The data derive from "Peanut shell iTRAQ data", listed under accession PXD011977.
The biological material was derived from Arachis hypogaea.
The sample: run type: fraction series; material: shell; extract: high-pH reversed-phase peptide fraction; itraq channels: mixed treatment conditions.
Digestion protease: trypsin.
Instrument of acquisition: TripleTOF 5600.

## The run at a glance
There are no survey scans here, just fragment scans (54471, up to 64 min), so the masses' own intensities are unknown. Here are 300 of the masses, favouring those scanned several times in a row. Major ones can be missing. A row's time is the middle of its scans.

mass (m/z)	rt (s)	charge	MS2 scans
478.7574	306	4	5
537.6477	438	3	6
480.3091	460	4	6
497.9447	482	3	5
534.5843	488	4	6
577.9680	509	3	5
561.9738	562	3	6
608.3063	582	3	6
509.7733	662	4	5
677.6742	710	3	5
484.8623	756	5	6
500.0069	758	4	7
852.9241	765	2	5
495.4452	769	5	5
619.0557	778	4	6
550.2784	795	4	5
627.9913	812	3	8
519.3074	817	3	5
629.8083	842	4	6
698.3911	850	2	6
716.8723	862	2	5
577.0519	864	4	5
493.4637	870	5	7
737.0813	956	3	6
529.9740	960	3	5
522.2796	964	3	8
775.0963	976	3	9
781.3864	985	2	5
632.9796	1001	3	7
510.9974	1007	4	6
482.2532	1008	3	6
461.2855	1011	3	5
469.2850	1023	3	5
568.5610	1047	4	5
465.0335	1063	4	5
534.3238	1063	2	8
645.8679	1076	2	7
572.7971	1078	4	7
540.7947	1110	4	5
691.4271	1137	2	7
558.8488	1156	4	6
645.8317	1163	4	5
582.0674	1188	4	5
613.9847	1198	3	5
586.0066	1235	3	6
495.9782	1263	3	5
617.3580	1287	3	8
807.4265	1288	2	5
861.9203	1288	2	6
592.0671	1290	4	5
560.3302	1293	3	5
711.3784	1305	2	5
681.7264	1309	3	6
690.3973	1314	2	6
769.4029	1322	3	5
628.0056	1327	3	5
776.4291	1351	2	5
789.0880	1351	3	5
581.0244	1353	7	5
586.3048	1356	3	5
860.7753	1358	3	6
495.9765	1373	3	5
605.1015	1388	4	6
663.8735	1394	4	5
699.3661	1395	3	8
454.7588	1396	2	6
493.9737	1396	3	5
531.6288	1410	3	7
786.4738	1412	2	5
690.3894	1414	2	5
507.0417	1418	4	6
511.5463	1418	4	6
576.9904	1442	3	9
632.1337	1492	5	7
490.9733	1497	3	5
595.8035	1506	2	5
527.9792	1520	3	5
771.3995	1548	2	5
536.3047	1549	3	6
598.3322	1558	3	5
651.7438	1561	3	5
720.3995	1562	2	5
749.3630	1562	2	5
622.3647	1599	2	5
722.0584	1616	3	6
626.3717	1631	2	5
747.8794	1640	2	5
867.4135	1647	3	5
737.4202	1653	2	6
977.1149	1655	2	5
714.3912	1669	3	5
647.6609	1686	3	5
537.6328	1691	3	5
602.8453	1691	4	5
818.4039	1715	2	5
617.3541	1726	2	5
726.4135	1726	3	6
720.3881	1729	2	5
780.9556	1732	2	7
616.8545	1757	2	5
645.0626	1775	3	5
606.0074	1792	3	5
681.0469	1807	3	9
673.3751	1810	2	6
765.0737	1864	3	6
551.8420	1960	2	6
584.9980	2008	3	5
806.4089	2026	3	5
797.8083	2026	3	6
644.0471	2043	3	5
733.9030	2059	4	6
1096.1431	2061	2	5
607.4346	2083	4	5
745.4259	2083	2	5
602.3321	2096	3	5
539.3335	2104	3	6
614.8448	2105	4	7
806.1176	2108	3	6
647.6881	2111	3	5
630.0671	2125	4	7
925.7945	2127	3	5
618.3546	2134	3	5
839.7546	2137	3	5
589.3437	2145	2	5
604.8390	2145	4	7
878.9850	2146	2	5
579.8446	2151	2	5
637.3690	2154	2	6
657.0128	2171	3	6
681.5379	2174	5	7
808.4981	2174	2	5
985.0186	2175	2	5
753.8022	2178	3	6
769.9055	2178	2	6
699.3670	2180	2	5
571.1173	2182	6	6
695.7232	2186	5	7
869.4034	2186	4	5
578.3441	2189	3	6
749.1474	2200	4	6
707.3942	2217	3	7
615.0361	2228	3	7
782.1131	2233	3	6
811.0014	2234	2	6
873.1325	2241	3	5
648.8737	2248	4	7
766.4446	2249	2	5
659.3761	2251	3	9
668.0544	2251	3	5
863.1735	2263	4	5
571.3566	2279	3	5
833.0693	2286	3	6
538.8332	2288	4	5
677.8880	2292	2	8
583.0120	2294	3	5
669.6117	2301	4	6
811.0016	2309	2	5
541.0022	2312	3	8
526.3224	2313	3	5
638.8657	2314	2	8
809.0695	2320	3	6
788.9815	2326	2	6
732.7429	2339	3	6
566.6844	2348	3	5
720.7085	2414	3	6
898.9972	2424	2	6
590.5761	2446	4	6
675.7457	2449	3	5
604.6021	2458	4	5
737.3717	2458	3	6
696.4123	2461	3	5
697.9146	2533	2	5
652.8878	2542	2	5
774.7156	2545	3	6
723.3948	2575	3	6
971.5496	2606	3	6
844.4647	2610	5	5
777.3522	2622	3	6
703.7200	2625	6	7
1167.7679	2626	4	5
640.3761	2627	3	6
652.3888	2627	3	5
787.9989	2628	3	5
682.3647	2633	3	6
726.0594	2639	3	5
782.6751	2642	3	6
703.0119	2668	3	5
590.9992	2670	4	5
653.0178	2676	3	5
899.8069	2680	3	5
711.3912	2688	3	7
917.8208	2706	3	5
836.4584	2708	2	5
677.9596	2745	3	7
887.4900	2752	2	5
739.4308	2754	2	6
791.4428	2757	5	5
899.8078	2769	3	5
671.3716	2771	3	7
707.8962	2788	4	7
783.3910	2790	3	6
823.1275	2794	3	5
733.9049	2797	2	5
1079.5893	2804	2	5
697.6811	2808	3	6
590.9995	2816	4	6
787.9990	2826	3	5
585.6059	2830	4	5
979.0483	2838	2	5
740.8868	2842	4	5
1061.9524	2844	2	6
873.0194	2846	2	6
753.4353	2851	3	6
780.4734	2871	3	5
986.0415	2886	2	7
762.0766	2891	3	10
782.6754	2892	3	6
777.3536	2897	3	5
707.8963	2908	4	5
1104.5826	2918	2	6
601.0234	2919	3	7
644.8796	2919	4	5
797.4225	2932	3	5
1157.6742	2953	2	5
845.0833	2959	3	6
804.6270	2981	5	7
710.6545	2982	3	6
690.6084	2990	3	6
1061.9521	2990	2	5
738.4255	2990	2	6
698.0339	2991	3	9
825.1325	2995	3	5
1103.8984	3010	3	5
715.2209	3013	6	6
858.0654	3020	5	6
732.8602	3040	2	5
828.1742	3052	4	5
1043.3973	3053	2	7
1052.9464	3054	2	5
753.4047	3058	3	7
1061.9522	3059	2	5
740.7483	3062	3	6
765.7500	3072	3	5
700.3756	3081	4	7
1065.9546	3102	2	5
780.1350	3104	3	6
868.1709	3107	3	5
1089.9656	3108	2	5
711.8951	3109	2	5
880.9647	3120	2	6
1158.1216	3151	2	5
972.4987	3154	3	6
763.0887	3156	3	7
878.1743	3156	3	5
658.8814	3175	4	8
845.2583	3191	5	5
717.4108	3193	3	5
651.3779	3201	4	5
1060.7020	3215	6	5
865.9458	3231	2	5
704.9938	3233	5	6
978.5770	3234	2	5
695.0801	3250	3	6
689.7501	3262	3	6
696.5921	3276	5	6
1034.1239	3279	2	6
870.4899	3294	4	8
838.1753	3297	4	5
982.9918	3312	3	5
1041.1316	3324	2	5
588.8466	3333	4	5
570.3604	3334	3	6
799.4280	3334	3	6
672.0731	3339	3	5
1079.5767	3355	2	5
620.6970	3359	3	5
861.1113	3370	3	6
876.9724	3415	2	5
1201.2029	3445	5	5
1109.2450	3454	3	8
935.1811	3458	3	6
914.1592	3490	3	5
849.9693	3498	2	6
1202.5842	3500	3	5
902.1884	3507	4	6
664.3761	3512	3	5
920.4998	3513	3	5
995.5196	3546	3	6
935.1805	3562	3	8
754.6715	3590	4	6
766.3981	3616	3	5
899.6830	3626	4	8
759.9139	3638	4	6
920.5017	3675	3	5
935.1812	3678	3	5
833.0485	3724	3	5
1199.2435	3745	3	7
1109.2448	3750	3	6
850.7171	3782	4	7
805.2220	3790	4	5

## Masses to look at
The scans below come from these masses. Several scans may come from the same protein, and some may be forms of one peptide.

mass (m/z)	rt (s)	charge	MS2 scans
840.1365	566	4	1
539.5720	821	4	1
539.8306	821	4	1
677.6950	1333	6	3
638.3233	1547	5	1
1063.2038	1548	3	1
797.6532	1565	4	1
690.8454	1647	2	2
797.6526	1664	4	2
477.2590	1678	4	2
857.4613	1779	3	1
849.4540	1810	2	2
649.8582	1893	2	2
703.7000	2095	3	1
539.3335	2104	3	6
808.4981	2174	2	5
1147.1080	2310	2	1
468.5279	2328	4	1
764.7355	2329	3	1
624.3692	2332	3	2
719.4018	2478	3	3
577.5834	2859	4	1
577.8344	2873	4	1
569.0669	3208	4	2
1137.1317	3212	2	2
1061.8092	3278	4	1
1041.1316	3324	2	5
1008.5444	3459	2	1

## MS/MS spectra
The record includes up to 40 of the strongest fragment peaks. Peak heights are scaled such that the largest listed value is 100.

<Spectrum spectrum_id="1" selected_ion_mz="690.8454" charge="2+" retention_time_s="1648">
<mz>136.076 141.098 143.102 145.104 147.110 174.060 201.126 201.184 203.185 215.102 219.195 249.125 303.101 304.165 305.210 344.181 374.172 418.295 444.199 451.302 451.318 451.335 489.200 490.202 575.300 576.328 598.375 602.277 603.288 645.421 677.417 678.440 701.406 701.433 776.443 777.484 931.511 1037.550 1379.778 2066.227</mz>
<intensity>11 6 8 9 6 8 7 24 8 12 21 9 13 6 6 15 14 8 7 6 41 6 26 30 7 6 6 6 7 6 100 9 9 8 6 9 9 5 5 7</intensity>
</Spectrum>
Candidate: [+42.0106]-MEFTESYK[+304.2054]
Estimated confidence: very likely
Other possibilities: -
Source protein: WD repeat-containing protein (Ahy_B09g098421, A0A444XRT9)
What each peak is:
136.076 → imm Y
174.060 → b1
303.101 → b2
451.318 → y1
701.406 → y3
931.511 → y5

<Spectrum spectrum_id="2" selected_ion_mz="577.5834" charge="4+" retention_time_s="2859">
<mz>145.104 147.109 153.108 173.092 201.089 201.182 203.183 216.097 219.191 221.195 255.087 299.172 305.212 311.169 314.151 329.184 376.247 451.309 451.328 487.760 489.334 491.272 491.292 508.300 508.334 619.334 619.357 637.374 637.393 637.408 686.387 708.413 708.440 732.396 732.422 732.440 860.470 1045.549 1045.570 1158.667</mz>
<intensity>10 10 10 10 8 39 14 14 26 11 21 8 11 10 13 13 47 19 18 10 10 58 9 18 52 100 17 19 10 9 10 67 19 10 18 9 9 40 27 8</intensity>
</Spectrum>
Candidate: [+304.2054]-ADQIQNAILNTIAEGK[+304.2054]
Estimated confidence: near certain
Other possibilities: -
Source protein: Isopropylmalate dehydrogenase-like domain-containing protein (Ahy_B08g091007, A0A444Y177)
What each peak is:
216.097 → internal NT
299.172 → internal NAI
305.212 → tag ion
376.247 → b1
451.309 → y1
491.272 → b2
508.334 → y2
619.334 → b3
637.374 → y3
708.413 → y4
860.470 → b5
1045.549 → b7

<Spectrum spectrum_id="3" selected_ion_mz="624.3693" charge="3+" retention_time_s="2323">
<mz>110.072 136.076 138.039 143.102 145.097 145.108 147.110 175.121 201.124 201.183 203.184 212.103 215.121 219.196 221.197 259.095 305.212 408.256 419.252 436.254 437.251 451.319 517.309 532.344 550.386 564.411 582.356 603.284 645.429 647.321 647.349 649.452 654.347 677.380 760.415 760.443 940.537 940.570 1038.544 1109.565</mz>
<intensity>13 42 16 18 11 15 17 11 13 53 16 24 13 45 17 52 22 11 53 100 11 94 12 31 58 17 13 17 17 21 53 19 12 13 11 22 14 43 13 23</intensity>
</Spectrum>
Candidate: [+304.2054]-MPNIYN[+0.9840]ALVVK[+304.2054]
Estimated confidence: very likely
Other possibilities: -
Source protein: ATP synthase subunit beta, chloroplastic (atpB, A0A191UJ49)
What each peak is:
136.076 → imm Y
212.103 → internal PN
305.212 → tag ion
408.256 → a1
436.254 → b1
451.319 → y1
550.386 → y2
647.349 → b3
649.452 → y3
760.443 → b4
1109.565 → b7

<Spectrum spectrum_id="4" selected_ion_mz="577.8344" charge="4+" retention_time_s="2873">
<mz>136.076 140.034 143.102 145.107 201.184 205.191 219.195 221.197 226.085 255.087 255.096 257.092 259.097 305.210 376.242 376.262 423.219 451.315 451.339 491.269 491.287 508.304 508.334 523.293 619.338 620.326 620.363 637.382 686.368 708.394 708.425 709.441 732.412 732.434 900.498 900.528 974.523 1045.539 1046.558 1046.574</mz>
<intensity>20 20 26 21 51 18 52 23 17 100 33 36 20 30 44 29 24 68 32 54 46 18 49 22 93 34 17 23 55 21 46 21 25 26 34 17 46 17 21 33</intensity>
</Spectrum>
Candidate: [+304.2054]-ADQIQNAILNTIAEGK[+304.2054] at M+1
Estimated confidence: very likely
Other possibilities: [+304.2054]-ADQIQNAILN[+0.9840]TIAEGK[+304.2054] (long shot)
The extra dalton could be deamidation or an isotope peak.
Source protein: Isopropylmalate dehydrogenase-like domain-containing protein (Ahy_B08g091007, A0A444Y177)
What each peak is (top candidate):
305.210 → tag ion
376.242 → b1
451.315 → y1
491.269 → b2
508.334 → y2
619.338 → b3
620.363 → y3-17
637.382 → y3
708.425 → y4
732.412 → b4
900.498 → y14-17^2
974.523 → b6
1045.539 → b7

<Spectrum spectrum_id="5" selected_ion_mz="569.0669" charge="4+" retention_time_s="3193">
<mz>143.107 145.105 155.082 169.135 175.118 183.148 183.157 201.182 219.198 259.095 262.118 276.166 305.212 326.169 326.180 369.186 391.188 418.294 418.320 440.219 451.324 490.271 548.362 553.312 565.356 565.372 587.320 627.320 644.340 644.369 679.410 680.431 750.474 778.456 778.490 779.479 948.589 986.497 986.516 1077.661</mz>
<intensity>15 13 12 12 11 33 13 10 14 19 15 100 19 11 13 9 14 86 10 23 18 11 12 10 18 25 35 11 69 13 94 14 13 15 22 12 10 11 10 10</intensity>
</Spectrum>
Candidate: [+304.2054]-IFNVLGEPIDNLGPVDTR
Estimated confidence: near certain
Other possibilities: -
Source protein: ATP synthase subunit beta, chloroplastic (atpB, A0A191UJ49)
What each peak is:
155.082 → internal GP
175.118 → y1
262.118 → internal FN
276.166 → y2
305.212 → tag ion
391.188 → y3
418.294 → b1
440.219 → internal PIDN
490.271 → y4
565.372 → b2
587.320 → y5
627.320 → y6-17
644.340 → y6
679.410 → b3
778.490 → b4
948.589 → b6
986.497 → y9

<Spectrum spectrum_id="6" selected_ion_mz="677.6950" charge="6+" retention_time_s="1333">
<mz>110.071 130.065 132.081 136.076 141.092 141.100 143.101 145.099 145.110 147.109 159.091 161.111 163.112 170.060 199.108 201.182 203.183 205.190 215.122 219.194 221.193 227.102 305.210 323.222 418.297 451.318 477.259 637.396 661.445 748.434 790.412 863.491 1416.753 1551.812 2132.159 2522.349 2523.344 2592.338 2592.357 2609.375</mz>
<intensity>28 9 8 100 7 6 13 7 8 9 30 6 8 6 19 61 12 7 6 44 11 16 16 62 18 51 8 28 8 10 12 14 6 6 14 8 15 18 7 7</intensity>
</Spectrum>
Candidate: unassigned

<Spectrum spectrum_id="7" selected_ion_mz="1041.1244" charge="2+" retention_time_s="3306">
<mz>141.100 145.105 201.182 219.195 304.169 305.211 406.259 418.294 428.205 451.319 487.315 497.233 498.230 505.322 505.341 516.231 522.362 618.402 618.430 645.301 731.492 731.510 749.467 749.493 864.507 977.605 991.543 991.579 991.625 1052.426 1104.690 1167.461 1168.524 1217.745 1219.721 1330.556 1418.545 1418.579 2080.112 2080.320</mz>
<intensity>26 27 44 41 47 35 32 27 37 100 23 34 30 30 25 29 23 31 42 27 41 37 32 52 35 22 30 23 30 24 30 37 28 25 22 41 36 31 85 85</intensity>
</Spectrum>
Candidate: [+304.2054]-TVLIMELIN[+0.9840]NIAK[+304.2054]
Estimated confidence: near certain
Other possibilities: -
Source protein: ATP synthase subunit beta, chloroplastic (atpB, A0A191UJ49)
What each peak is:
305.211 → tag ion
406.259 → b1
451.319 → y1
487.315 → b2-18
505.322 → b2
522.362 → y2
618.402 → b3
731.492 → b4
749.493 → y4
864.507 → y5
977.605 → y6
991.579 → b6
1217.745 → b8
1219.721 → y8

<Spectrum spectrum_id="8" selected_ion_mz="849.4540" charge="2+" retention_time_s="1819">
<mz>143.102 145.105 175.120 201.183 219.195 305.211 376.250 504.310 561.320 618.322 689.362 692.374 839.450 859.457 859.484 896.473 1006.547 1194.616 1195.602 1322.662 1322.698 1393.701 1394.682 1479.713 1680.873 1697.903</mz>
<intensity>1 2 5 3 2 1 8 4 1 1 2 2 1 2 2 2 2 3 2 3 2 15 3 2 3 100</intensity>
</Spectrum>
Candidate: [+304.2054]-AQGMFGLASIQDR
Estimated confidence: near certain
Other possibilities: -
Source protein: Dirigent protein (Ahy_A03g016056, A0A445E253)
What each peak is:
175.120 → y1
376.250 → b1
504.310 → b2
561.320 → b3
618.322 → y5
689.362 → y6
692.374 → b4
839.450 → b5
859.457 → y8
896.473 → b6
1006.547 → y9
1194.616 → y11
1322.662 → y12
1697.903 → parent

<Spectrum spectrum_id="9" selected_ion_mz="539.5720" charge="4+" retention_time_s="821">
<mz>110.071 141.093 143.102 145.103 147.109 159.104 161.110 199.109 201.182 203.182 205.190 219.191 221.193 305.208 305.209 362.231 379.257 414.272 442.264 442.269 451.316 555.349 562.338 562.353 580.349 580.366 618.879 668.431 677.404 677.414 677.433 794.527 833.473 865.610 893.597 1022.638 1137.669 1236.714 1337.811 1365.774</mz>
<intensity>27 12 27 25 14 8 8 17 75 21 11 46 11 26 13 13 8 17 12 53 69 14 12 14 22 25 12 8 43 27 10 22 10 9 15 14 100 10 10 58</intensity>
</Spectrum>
Candidate: [+304.2054]-GK[+304.2054]VEDVELPEK[+304.2054]
Estimated confidence: near certain
Other possibilities: -
Source protein: type I protein arginine methyltransferase (Ahy_A04g020799, A0A445DIK1)
What each peak is:
305.209 → tag ion
362.231 → b1
451.316 → y1
562.353 → y2-18
580.366 → y2
618.879 → b6^2
677.414 → y3
794.527 → b2
865.610 → a3
893.597 → b3
1022.638 → b4
1137.669 → b5
1236.714 → b6
1365.774 → b7

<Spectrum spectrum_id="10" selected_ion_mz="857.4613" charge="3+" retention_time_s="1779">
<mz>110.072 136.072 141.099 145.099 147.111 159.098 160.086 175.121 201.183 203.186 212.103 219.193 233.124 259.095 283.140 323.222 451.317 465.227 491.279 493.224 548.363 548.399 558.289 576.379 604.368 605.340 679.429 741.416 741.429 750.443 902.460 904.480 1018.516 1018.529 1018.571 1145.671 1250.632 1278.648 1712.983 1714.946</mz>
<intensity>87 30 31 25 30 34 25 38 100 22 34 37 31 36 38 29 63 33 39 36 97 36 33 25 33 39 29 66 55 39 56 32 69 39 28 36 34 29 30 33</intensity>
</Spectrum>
Candidate: [+304.2054]-EGLHYNPYFPGGAIAMPK[+304.2054]
Estimated confidence: near certain
Other possibilities: -
Source protein: Cytochrome c domain-containing protein (Ahy_A01g004046, A0A445EV57)
What each peak is:
110.072 → imm H
212.103 → internal PGG
283.140 → internal PGGA
451.317 → y1
491.279 → b2
548.363 → y2
558.289 → b7^2
604.368 → b3
741.416 → b4
750.443 → y4
902.460 → b14-17^2
904.480 → b5
1018.529 → b6
1145.671 → y9
1278.648 → b8

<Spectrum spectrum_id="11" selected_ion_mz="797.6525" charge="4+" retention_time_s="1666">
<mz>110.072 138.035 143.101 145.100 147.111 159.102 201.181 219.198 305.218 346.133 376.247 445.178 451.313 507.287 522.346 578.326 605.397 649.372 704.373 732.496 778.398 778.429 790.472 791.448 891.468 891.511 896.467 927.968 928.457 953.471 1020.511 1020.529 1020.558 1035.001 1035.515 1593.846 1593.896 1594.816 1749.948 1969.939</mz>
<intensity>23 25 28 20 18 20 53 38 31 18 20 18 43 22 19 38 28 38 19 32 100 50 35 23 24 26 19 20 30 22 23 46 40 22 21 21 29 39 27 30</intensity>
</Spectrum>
Candidate: [+304.2054]-AMAAEIEVVDGPNDEGEM[+15.9949]FTRPGK[+304.2054]
Estimated confidence: very likely
Other possibilities: -
Source protein: Cytochrome c domain-containing protein (Ahy_A01g004046, A0A445EV57)
What each peak is:
376.247 → b1
451.313 → y1
507.287 → b2
578.326 → b3
605.397 → y3
649.372 → b4
778.398 → b5
927.968 → y14^2
1020.529 → b7
1035.001 → y16^2
1969.939 → y15

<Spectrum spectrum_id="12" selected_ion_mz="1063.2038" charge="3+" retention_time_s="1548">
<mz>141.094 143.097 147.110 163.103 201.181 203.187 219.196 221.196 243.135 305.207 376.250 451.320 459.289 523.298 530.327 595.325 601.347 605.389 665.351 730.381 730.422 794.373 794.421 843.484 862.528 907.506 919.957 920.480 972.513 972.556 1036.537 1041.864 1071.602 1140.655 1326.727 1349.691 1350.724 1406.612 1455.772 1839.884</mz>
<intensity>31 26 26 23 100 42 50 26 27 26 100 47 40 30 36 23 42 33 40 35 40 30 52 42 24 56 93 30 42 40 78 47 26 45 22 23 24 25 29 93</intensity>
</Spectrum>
Same neutral mass as scan 11, at another charge, but 2 min earlier. A modification may sit on another residue here, which would move the fragments between the two sites. Recurring here: scan 11's b1, y1 and y3.
Candidate: [+304.2054]-AM[+15.9949]AAEIEVVDGPNDEGEMFTRPGK[+304.2054]
Estimated confidence: very likely
Other possibilities: -
Source protein: Cytochrome c domain-containing protein (Ahy_A01g004046, A0A445EV57)
What each peak is:
376.250 → b1
451.320 → y1
459.289 → b2-64
530.327 → b3-64
605.389 → y3
665.351 → b4
862.528 → y5
919.957 → y14^2
1036.537 → b7
1041.864 → parent-64^3
1071.602 → b8-64
1140.655 → y7
1326.727 → y9
1349.691 → b10
1455.772 → y10

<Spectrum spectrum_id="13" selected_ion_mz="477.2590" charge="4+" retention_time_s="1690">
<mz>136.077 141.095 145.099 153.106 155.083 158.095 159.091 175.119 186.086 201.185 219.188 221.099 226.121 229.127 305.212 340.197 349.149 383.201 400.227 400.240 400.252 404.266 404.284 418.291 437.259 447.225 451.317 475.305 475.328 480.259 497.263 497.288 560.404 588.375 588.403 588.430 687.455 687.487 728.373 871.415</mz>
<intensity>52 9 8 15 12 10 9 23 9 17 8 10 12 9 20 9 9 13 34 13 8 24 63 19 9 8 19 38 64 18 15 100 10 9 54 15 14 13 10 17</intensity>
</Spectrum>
Candidate: [+304.2054]-VALVYGQMNEPPGAR
Estimated confidence: very likely
Other possibilities: -
Source protein: ATP synthase subunit beta, chloroplastic (atpB, A0A191UJ49)
What each peak is:
136.077 → imm Y
155.083 → internal PG
158.095 → y1-17
175.119 → y1
186.086 → internal GQ
226.121 → internal PGA
229.127 → y2-17
305.212 → tag ion
383.201 → y4-17
400.227 → y4
404.284 → b1
480.259 → y5-17
497.288 → y5
560.404 → a3
588.403 → b3
871.415 → y8

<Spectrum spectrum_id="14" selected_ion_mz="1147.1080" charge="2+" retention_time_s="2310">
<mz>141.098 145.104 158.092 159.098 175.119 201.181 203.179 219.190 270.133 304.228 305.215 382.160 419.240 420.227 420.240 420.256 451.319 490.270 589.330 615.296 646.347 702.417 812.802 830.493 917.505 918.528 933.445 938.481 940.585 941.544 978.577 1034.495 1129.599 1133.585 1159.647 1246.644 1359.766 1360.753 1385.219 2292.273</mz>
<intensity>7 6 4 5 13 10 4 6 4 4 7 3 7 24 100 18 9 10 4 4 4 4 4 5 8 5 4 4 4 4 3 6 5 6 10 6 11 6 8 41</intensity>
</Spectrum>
Candidate: [+304.2054]-DPETGETVLESGALVLSDR at M+1
Estimated confidence: near certain
Other possibilities: -
Source protein: DNA replication licensing factor MCM4 (Ahy_A03g016326, A0A445E2W4)
What each peak is:
158.092 → y1-17
175.119 → y1
305.215 → tag ion
420.240 → b1
490.270 → y4
589.330 → y5
646.347 → b3
702.417 → y6
917.505 → y9
933.445 → b6
1034.495 → b7
1133.585 → b8
1159.647 → y11
1246.644 → b9
1359.766 → y13

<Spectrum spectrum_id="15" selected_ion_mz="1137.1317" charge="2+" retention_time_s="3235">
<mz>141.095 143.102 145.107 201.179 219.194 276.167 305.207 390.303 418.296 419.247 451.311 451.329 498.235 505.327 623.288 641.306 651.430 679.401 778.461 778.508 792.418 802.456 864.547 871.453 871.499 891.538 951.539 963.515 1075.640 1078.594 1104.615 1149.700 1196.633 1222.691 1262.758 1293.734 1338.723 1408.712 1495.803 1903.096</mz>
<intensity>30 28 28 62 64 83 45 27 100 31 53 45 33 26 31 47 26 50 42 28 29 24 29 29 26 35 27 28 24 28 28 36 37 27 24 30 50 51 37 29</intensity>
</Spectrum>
The same neutral mass as scan 5, at another charge. Recurring here: that scan's b1, b3 and y2.
Candidate: [+304.2054]-IFNVLGEPIDNLGPVDTR
Estimated confidence: very likely
Other possibilities: -
Source protein: ATP synthase subunit beta, chloroplastic (atpB, A0A191UJ49)
What each peak is:
276.167 → y2
390.303 → a1
418.296 → b1
679.401 → b3
778.461 → b4
871.453 → y8
1196.633 → y11
1495.803 → y14

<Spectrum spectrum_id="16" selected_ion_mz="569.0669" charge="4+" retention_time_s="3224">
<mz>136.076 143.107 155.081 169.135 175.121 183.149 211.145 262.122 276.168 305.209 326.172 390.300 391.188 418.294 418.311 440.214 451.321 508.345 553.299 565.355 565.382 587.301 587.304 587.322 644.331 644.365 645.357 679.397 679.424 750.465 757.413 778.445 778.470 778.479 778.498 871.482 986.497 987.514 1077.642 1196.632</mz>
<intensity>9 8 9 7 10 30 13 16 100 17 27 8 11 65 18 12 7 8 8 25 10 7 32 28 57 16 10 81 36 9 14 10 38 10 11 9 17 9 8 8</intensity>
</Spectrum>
Same precursor as scan 5. The peaks in common include scan 5's b3, b4, y1, y2, y3, y5, y6 and y9.
Candidate: [+304.2054]-IFNVLGEPIDNLGPVDTR
Estimated confidence: near certain
Other possibilities: -
Source protein: ATP synthase subunit beta, chloroplastic (atpB, A0A191UJ49)
What each peak is:
155.081 → internal GP
175.121 → y1
183.149 → internal PI-28
211.145 → internal PI
276.168 → y2
326.172 → internal PID
390.300 → a1
391.188 → y3
418.294 → b1
440.214 → internal PIDN
553.299 → internal PIDNL
565.355 → b2
587.322 → y5
644.331 → y6
679.397 → b3
757.413 → y7
778.479 → b4
986.497 → y9
1077.642 → b7
1196.632 → y11

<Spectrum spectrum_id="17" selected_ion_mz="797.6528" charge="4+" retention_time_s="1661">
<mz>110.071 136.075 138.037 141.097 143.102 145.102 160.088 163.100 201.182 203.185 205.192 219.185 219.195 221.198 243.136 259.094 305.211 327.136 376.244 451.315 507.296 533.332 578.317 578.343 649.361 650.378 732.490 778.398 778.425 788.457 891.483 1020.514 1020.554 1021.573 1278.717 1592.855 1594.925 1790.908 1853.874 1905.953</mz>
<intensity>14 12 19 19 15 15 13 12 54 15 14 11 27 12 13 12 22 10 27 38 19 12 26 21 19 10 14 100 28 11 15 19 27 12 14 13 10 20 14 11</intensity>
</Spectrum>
Same precursor as scan 11 and at about the same time. Recurring here: that scan's b1, b2, b3, b4, b5, b7 and y1.
Candidate: [+304.2054]-AMAAEIEVVDGPNDEGEM[+15.9949]FTRPGK[+304.2054]
Estimated confidence: very likely
Other possibilities: -
Source protein: Cytochrome c domain-containing protein (Ahy_A01g004046, A0A445EV57)
What each peak is:
305.211 → tag ion
376.244 → b1
451.315 → y1
507.296 → b2
578.317 → b3
649.361 → b4
778.398 → b5
891.483 → b6
1020.514 → b7

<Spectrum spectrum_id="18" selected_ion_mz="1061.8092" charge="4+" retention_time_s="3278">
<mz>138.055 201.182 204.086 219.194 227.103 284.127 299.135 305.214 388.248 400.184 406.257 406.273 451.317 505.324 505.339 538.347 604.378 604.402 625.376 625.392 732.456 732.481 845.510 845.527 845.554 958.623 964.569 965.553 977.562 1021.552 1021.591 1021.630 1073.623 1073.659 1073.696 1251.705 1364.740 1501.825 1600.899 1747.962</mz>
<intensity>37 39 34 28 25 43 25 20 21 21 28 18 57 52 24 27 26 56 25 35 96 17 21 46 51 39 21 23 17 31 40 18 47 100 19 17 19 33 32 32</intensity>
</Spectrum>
Candidate: [+304.2054]-TVVQIIDPSNTPNSLGTTFMMDNVLTEGPELSSK[+304.2054]
Estimated confidence: very likely
Other possibilities: -
Source protein: a variant or close relative of Dirigent protein (Ahy_A03g016056, A0A445E253)
What each peak is:
227.103 → internal PE
299.135 → internal PSN
305.214 → tag ion
400.184 → internal PSNT
406.257 → b1
451.317 → y1
505.324 → b2
538.347 → y2
604.402 → b3
625.376 → y3
732.456 → b4
845.527 → b5
958.623 → b6
964.569 → y6
1021.591 → y7
1073.659 → b7
1364.740 → y10

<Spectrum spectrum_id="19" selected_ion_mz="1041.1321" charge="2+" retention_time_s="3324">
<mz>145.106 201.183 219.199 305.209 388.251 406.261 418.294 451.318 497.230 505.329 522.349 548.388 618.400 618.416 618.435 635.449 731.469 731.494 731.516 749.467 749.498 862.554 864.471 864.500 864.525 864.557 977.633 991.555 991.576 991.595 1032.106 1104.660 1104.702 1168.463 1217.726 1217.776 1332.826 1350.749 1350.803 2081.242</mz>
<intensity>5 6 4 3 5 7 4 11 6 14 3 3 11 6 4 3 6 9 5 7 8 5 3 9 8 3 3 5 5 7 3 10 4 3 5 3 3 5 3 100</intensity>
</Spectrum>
The same precursor as scan 7 and at about the same time. Shared peaks include that scan's b2, b3, b4, b6, b8, y1, y2 and y5.
Candidate: [+304.2054]-TVLIMELIN[+0.9840]NIAK[+304.2054]
Estimated confidence: very likely
Other possibilities: -
Source protein: ATP synthase subunit beta, chloroplastic (atpB, A0A191UJ49)
What each peak is:
305.209 → tag ion
406.261 → b1
451.318 → y1
505.329 → b2
522.349 → y2
618.416 → b3
635.449 → y3
731.469 → y4-18
731.494 → b4
862.554 → b5
864.500 → y5
991.576 → b6
1032.106 → parent-18^2
1104.660 → b7
1217.726 → b8
1350.749 → y9
2081.242 → parent

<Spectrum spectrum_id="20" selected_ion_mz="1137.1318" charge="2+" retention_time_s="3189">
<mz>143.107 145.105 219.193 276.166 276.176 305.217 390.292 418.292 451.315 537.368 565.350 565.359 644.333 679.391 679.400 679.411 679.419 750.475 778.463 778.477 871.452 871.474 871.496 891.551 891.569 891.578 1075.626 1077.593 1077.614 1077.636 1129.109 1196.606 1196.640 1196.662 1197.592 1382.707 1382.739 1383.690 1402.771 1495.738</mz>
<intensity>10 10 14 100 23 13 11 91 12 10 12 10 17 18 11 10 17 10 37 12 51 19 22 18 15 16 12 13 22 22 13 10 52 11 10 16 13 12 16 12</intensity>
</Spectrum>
Same precursor as scan 15. Recurring here: that scan's b1, b3, b4, y2 and y11.
Candidate: [+304.2054]-IFNVLGEPIDNLGPVDTR
Estimated confidence: near certain
Other possibilities: -
Source protein: ATP synthase subunit beta, chloroplastic (atpB, A0A191UJ49)
What each peak is:
276.166 → y2
418.292 → b1
537.368 → a2
565.359 → b2
644.333 → y6
679.411 → b3
778.477 → b4
871.474 → y8
891.569 → b5
1077.614 → b7
1196.640 → y11
1382.707 → y13
1402.771 → b10

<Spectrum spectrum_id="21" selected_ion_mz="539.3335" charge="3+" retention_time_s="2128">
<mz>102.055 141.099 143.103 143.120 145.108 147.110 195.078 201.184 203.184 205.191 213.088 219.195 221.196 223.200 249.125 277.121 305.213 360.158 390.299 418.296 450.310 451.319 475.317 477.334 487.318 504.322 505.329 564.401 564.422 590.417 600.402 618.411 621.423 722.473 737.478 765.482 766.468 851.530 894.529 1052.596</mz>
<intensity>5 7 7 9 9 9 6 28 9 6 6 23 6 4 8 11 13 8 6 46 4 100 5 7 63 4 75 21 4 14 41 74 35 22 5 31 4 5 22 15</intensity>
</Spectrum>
Candidate: [+304.2054]-LSIFETGIK[+304.2054]
Estimated confidence: near certain
Other possibilities: -
Source protein: ATP synthase subunit beta, chloroplastic (atpB, A0A191UJ49)
What each peak is:
102.055 → imm E
249.125 → internal FE-28
277.121 → internal FE
305.213 → tag ion
390.299 → a1
418.296 → b1
451.319 → y1
477.334 → a2
487.318 → b2-18
505.329 → b2
564.401 → y2
590.417 → a3
600.402 → b3-18
618.411 → b3
621.423 → y3
722.473 → y4
765.482 → b4
894.529 → b5
1052.596 → b7

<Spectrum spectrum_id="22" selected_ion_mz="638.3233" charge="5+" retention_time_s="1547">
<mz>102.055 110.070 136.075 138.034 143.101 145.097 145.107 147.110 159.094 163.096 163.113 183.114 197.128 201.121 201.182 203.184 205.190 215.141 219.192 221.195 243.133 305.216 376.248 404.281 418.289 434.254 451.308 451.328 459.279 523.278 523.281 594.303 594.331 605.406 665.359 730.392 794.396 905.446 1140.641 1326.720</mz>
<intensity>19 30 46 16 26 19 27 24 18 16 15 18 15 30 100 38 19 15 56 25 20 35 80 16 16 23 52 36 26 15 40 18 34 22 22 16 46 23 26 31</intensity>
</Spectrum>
The same neutral mass as scan 12, in a different charge state and at about the same time. The peaks in common include scan 12's b1, b4, y7 and y9.
Candidate: [+304.2054]-AM[+15.9949]AAEIEVVDGPNDEGEMFTRPGK[+304.2054]
Estimated confidence: very likely
Other possibilities: -
Source protein: Cytochrome c domain-containing protein (Ahy_A01g004046, A0A445EV57)
What each peak is:
102.055 → imm E
376.248 → b1
523.281 → b2
594.331 → b3
665.359 → b4
794.396 → b5
1140.641 → y7
1326.720 → y9

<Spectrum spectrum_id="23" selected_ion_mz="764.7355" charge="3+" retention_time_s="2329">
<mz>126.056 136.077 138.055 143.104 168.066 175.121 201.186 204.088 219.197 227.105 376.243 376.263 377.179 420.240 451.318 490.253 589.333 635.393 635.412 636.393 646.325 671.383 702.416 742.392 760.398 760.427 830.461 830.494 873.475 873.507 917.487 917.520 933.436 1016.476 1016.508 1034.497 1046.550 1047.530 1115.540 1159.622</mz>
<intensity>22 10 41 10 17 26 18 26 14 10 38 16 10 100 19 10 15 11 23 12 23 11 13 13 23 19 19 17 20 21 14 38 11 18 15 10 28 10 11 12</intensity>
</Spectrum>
Candidate: [+304.2054]-DPETGETVLESGALVLSDR
Estimated confidence: near certain
Other possibilities: -
Source protein: DNA replication licensing factor MCM4 (Ahy_A03g016326, A0A445E2W4)
What each peak is:
175.121 → y1
227.105 → internal PE
377.179 → y3
420.240 → b1
490.253 → y4
589.333 → y5
646.325 → b3
671.383 → y13-18^2
702.416 → y6
830.461 → y8
917.520 → y9
933.436 → b6
1016.476 → b7-18
1034.497 → b7
1046.550 → y10
1115.540 → b8-18
1159.622 → y11

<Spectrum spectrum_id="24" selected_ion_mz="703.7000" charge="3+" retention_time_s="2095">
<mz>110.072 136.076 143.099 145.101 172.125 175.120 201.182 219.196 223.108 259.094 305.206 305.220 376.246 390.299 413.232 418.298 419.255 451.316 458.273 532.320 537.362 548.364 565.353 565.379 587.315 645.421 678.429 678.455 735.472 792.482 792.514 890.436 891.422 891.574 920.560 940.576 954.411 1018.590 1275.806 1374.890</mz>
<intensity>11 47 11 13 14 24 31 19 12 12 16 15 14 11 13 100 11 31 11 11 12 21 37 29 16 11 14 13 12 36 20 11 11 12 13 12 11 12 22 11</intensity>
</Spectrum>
Candidate: [+304.2054]-LFIGGISYSTDEM[+15.9949]SLR
Estimated confidence: very likely
Other possibilities: -
Source protein: RRM domain-containing protein (Ahy_A04g017532, A0A445DBC1)
What each peak is:
136.076 → imm Y
175.120 → y1
390.299 → a1
418.298 → b1
458.273 → y4-64
537.362 → a2
587.315 → y5-64
678.455 → b3
735.472 → b4
792.482 → b5
954.411 → y8

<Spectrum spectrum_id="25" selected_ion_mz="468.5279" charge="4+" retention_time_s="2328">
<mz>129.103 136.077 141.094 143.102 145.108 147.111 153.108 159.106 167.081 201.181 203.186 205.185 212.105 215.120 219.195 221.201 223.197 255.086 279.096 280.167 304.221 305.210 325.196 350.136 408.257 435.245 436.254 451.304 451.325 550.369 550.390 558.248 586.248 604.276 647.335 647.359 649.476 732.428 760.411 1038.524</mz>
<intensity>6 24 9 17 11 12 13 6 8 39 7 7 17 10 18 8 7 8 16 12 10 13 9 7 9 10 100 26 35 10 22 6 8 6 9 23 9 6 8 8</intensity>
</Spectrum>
The same neutral mass as scan 3, in a different charge state and at about the same time. Recurring here: scan 3's b1, b3, y1 and y2.
Candidate: [+304.2054]-MPNIYN[+0.9840]ALVVK[+304.2054]
Estimated confidence: very likely
Other possibilities: -
Source protein: ATP synthase subunit beta, chloroplastic (atpB, A0A191UJ49)
What each peak is:
136.077 → imm Y
350.136 → internal YN[+0.9840]A
408.257 → a1
436.254 → b1
451.325 → y1
550.390 → y2
647.359 → b3
1038.524 → b6

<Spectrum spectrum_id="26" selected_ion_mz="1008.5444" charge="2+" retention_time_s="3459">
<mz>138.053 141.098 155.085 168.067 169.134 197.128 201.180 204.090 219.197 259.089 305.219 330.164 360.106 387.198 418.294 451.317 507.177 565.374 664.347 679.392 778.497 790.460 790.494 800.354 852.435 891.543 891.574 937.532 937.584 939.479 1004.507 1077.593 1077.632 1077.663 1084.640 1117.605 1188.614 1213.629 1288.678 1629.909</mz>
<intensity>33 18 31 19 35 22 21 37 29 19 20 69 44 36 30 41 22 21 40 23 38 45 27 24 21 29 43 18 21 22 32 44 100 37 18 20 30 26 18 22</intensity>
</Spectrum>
Candidate: [+304.2054]-IFNVLGEPIDNLGPVD
Estimated confidence: toss-up
Other possibilities: -
Source protein: ATP synthase subunit beta, chloroplastic (atpB, A0A191UJ49), if the peptide is right
What each peak is:
330.164 → y3
418.294 → b1
565.374 → b2
891.574 → b5
939.479 → y9
1077.632 → b7
1629.909 → b12

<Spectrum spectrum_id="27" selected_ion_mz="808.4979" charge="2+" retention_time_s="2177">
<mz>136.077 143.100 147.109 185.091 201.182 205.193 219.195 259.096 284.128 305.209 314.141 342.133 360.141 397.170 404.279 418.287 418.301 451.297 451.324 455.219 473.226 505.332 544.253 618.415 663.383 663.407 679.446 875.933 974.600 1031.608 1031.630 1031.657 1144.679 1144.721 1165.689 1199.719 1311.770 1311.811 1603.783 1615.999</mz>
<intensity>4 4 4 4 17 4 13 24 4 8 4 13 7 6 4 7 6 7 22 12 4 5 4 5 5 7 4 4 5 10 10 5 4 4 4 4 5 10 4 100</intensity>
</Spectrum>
The same neutral mass as scan 21, in a different charge state. The peaks in common include scan 21's b1, b2, b3 and y1.
Candidate: [+304.2054]-LSIFETGIK[+304.2054]
Estimated confidence: very likely
Other possibilities: -
Source protein: ATP synthase subunit beta, chloroplastic (atpB, A0A191UJ49)
What each peak is:
418.301 → b1
451.324 → y1
505.332 → b2
618.415 → b3
1165.689 → b8
1615.999 → parent

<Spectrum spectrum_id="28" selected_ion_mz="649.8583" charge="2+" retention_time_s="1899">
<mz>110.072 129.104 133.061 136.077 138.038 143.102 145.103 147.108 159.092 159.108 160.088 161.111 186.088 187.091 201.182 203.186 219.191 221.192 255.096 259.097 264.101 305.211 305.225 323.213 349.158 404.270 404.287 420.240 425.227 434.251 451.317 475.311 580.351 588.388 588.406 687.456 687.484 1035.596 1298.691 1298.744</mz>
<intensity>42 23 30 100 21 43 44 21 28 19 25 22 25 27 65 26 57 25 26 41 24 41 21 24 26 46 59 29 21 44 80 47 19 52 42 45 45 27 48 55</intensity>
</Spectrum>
Candidate: [+304.2054]-VALVYGQMN
Estimated confidence: near certain
Other possibilities: -
Source protein: ATP synthase subunit beta, chloroplastic (atpB, A0A191UJ49)
What each peak is:
133.061 → y1
136.077 → imm Y
264.101 → y2
305.211 → tag ion
404.287 → b1
475.311 → b2
588.406 → b3
687.484 → b4
1035.596 → b7

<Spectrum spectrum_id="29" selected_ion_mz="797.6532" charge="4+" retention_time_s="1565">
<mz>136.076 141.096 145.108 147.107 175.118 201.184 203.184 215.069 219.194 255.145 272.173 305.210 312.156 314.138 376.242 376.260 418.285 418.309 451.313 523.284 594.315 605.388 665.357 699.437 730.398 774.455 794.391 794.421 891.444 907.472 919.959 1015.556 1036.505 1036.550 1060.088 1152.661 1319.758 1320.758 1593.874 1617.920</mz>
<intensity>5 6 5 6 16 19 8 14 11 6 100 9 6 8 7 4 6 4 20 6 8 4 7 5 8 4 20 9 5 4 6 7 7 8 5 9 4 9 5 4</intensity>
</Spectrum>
The same precursor as scan 11, but 2 min earlier. A modification may sit on another residue here, which would move the fragments between the two sites. The peaks in common include that scan's b1, y1 and y3.
Candidate: [+304.2054]-AM[+15.9949]AAEIEVVDGPNDEGEMFTRPGK[+304.2054]
Estimated confidence: very likely
Other possibilities: -
Source protein: Cytochrome c domain-containing protein (Ahy_A01g004046, A0A445EV57)
What each peak is:
305.210 → tag ion
376.242 → b1
451.313 → y1
523.284 → b2
594.315 → b3
605.388 → y3
665.357 → b4
730.398 → b5-64
794.391 → b5
891.444 → y13^2
907.472 → b6
919.959 → y14^2
1036.505 → b7

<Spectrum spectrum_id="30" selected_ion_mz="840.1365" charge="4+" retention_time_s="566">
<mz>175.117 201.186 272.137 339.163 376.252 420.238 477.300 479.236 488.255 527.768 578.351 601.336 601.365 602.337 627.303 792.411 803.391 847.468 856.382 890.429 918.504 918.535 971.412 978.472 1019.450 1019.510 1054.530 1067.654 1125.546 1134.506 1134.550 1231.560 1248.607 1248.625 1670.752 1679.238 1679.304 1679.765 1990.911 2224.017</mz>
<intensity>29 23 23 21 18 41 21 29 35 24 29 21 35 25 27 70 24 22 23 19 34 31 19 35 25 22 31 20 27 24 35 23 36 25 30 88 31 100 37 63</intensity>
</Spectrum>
Candidate: [+304.2054]-DRTDGEFQDNNLRENNDESSDIAQNR at M+1
Estimated confidence: long shot
Other possibilities: [+304.2054]-DRTDGEFQDNNLRENN[+0.9840]DESSDIAQNR (long shot); [+304.2054]-DRTDGEFQDN[+0.9840]NLRENNDESSDIAQNR (long shot); [+304.2054]-DRTDGEFQDNNLREN[+0.9840]NDESSDIAQNR (long shot)
Source protein: RRM domain-containing protein (Ahy_A04g017532, A0A445DBC1), if the peptide is right
What each peak is (top candidate):
175.117 → y1
272.137 → y2-17
420.238 → b1
488.255 → y4
601.336 → y5
602.337 → y5 M+1
627.303 → b8^2
792.411 → b4
803.391 → y7
890.429 → y8
978.472 → b6
1125.546 → b7
1134.506 → y10

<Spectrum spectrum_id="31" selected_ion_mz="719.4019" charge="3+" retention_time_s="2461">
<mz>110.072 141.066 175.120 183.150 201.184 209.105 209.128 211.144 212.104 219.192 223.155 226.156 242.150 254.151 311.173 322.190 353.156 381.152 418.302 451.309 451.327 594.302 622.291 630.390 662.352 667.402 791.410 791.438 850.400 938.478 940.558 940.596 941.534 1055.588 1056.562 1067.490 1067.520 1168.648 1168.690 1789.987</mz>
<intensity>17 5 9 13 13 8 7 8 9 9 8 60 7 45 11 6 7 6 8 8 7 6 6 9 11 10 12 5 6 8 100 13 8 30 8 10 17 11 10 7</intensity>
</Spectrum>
Candidate: [+304.2054]-LEDEFEPIVLSEK[+304.2054]
Estimated confidence: very likely
Other possibilities: -
Source protein: Transcription elongation factor spt6 (Ahy_B06g083641, A0A444YQ51)
What each peak is:
418.302 → b1
451.327 → y1
667.402 → y3
791.410 → b4
938.478 → b5
1067.520 → b6

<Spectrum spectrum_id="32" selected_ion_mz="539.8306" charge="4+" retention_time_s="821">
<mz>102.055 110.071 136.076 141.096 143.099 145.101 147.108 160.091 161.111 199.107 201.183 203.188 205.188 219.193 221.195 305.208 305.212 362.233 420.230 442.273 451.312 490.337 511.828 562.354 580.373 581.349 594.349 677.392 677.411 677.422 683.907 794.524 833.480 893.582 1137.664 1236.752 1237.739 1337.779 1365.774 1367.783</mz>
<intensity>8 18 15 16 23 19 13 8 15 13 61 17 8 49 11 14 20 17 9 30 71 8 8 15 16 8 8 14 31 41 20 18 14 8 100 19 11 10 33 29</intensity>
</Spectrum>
Candidate: [+304.2054]-GK[+304.2054]VEDVELPEK[+304.2054] at M+1
Estimated confidence: near certain
Other possibilities: -
Source protein: type I protein arginine methyltransferase (Ahy_A04g020799, A0A445DIK1)
What each peak is:
102.055 → imm E
305.212 → tag ion
362.233 → b1
451.312 → y1
511.828 → b4^2
562.354 → y2-18
677.411 → y3
794.524 → b2
893.582 → b3
1137.664 → b5
1236.752 → b6
1337.779 → a7
1365.774 → b7

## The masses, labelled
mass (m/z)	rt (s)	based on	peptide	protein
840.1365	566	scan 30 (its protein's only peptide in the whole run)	[+304.2054]-DRTDGEFQDNNLRENNDESSDIAQNR at M+1 (only a guess)	RRM domain-containing protein (A0A445DBC1), if the peptide is right (rests on one peptide)
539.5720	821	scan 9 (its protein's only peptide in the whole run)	[+304.2054]-GK[+304.2054]VEDVELPEK[+304.2054]	type I protein arginine methyltransferase (A0A445DIK1) (rests on one peptide)
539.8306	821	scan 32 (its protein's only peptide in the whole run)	[+304.2054]-GK[+304.2054]VEDVELPEK[+304.2054] at M+1	type I protein arginine methyltransferase (A0A445DIK1) (rests on one peptide)
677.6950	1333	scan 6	unknown	-
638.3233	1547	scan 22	[+304.2054]-AM[+15.9949]AAEIEVVDGPNDEGEMFTRPGK[+304.2054]	Cytochrome c domain-containing protein (A0A445EV57)
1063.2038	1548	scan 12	[+304.2054]-AM[+15.9949]AAEIEVVDGPNDEGEMFTRPGK[+304.2054]	Cytochrome c domain-containing protein (A0A445EV57)
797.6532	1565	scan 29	[+304.2054]-AM[+15.9949]AAEIEVVDGPNDEGEMFTRPGK[+304.2054]	Cytochrome c domain-containing protein (A0A445EV57)
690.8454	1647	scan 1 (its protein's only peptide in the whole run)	[+42.0106]-MEFTESYK[+304.2054]	WD repeat-containing protein (A0A444XRT9) (rests on one peptide)
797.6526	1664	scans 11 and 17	[+304.2054]-AMAAEIEVVDGPNDEGEM[+15.9949]FTRPGK[+304.2054]	Cytochrome c domain-containing protein (A0A445EV57)
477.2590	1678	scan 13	[+304.2054]-VALVYGQMNEPPGAR	atpB
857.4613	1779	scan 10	[+304.2054]-EGLHYNPYFPGGAIAMPK[+304.2054]	Cytochrome c domain-containing protein (A0A445EV57)
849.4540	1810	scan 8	[+304.2054]-AQGMFGLASIQDR	Dirigent protein (A0A445E253)
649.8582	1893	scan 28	[+304.2054]-VALVYGQMN	atpB
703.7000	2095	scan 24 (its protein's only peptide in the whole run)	[+304.2054]-LFIGGISYSTDEM[+15.9949]SLR	RRM domain-containing protein (A0A445DBC1) (rests on one peptide)
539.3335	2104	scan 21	[+304.2054]-LSIFETGIK[+304.2054]	atpB
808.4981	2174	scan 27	[+304.2054]-LSIFETGIK[+304.2054]	atpB
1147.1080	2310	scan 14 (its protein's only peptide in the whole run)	[+304.2054]-DPETGETVLESGALVLSDR at M+1	DNA replication licensing factor MCM4 (A0A445E2W4) (rests on one peptide)
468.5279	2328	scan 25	[+304.2054]-MPNIYN[+0.9840]ALVVK[+304.2054]	atpB
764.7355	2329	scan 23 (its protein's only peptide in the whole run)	[+304.2054]-DPETGETVLESGALVLSDR	DNA replication licensing factor MCM4 (A0A445E2W4) (rests on one peptide)
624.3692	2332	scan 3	[+304.2054]-MPNIYN[+0.9840]ALVVK[+304.2054]	atpB
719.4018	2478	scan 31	[+304.2054]-LEDEFEPIVLSEK[+304.2054]	Transcription elongation factor spt6 (A0A444YQ51)
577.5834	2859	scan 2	[+304.2054]-ADQIQNAILNTIAEGK[+304.2054]	Isopropylmalate dehydrogenase-like domain-containing protein (A0A444Y177)
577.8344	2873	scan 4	[+304.2054]-ADQIQNAILNTIAEGK[+304.2054] at M+1	Isopropylmalate dehydrogenase-like domain-containing protein (A0A444Y177)
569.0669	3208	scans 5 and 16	[+304.2054]-IFNVLGEPIDNLGPVDTR	atpB
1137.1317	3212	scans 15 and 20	[+304.2054]-IFNVLGEPIDNLGPVDTR	atpB
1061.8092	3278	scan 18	[+304.2054]-TVVQIIDPSNTPNSLGTTFMMDNVLTEGPELSSK[+304.2054]	a variant or close relative of Dirigent protein (A0A445E253)
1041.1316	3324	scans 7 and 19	[+304.2054]-TVLIMELIN[+0.9840]NIAK[+304.2054]	atpB
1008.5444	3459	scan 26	[+304.2054]-IFNVLGEPIDNLGPVD (only a guess)	atpB, if the peptide is right

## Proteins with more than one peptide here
- Scans 3, 5, 7, 13, 15, 16, 19, 20, 21, 25, 27 and 28: 6 peptides of ATP synthase subunit beta, chloroplastic (atpB, A0A191UJ49). These scans cover residues 40-50, 110-127, 146-154, 179-191 and 232-246 of its 498 residues. Scan 26 may belong here too.
- Scans 8 and 18: 2 peptides of Dirigent protein (Ahy_A03g016056, A0A445E253) or of its close relatives.
- Scans 10, 11, 12, 17, 22 and 29: 2 peptides of Cytochrome c domain-containing protein (Ahy_A01g004046, A0A445EV57). These scans cover residues 129-152 and 211-228 of its 307 residues.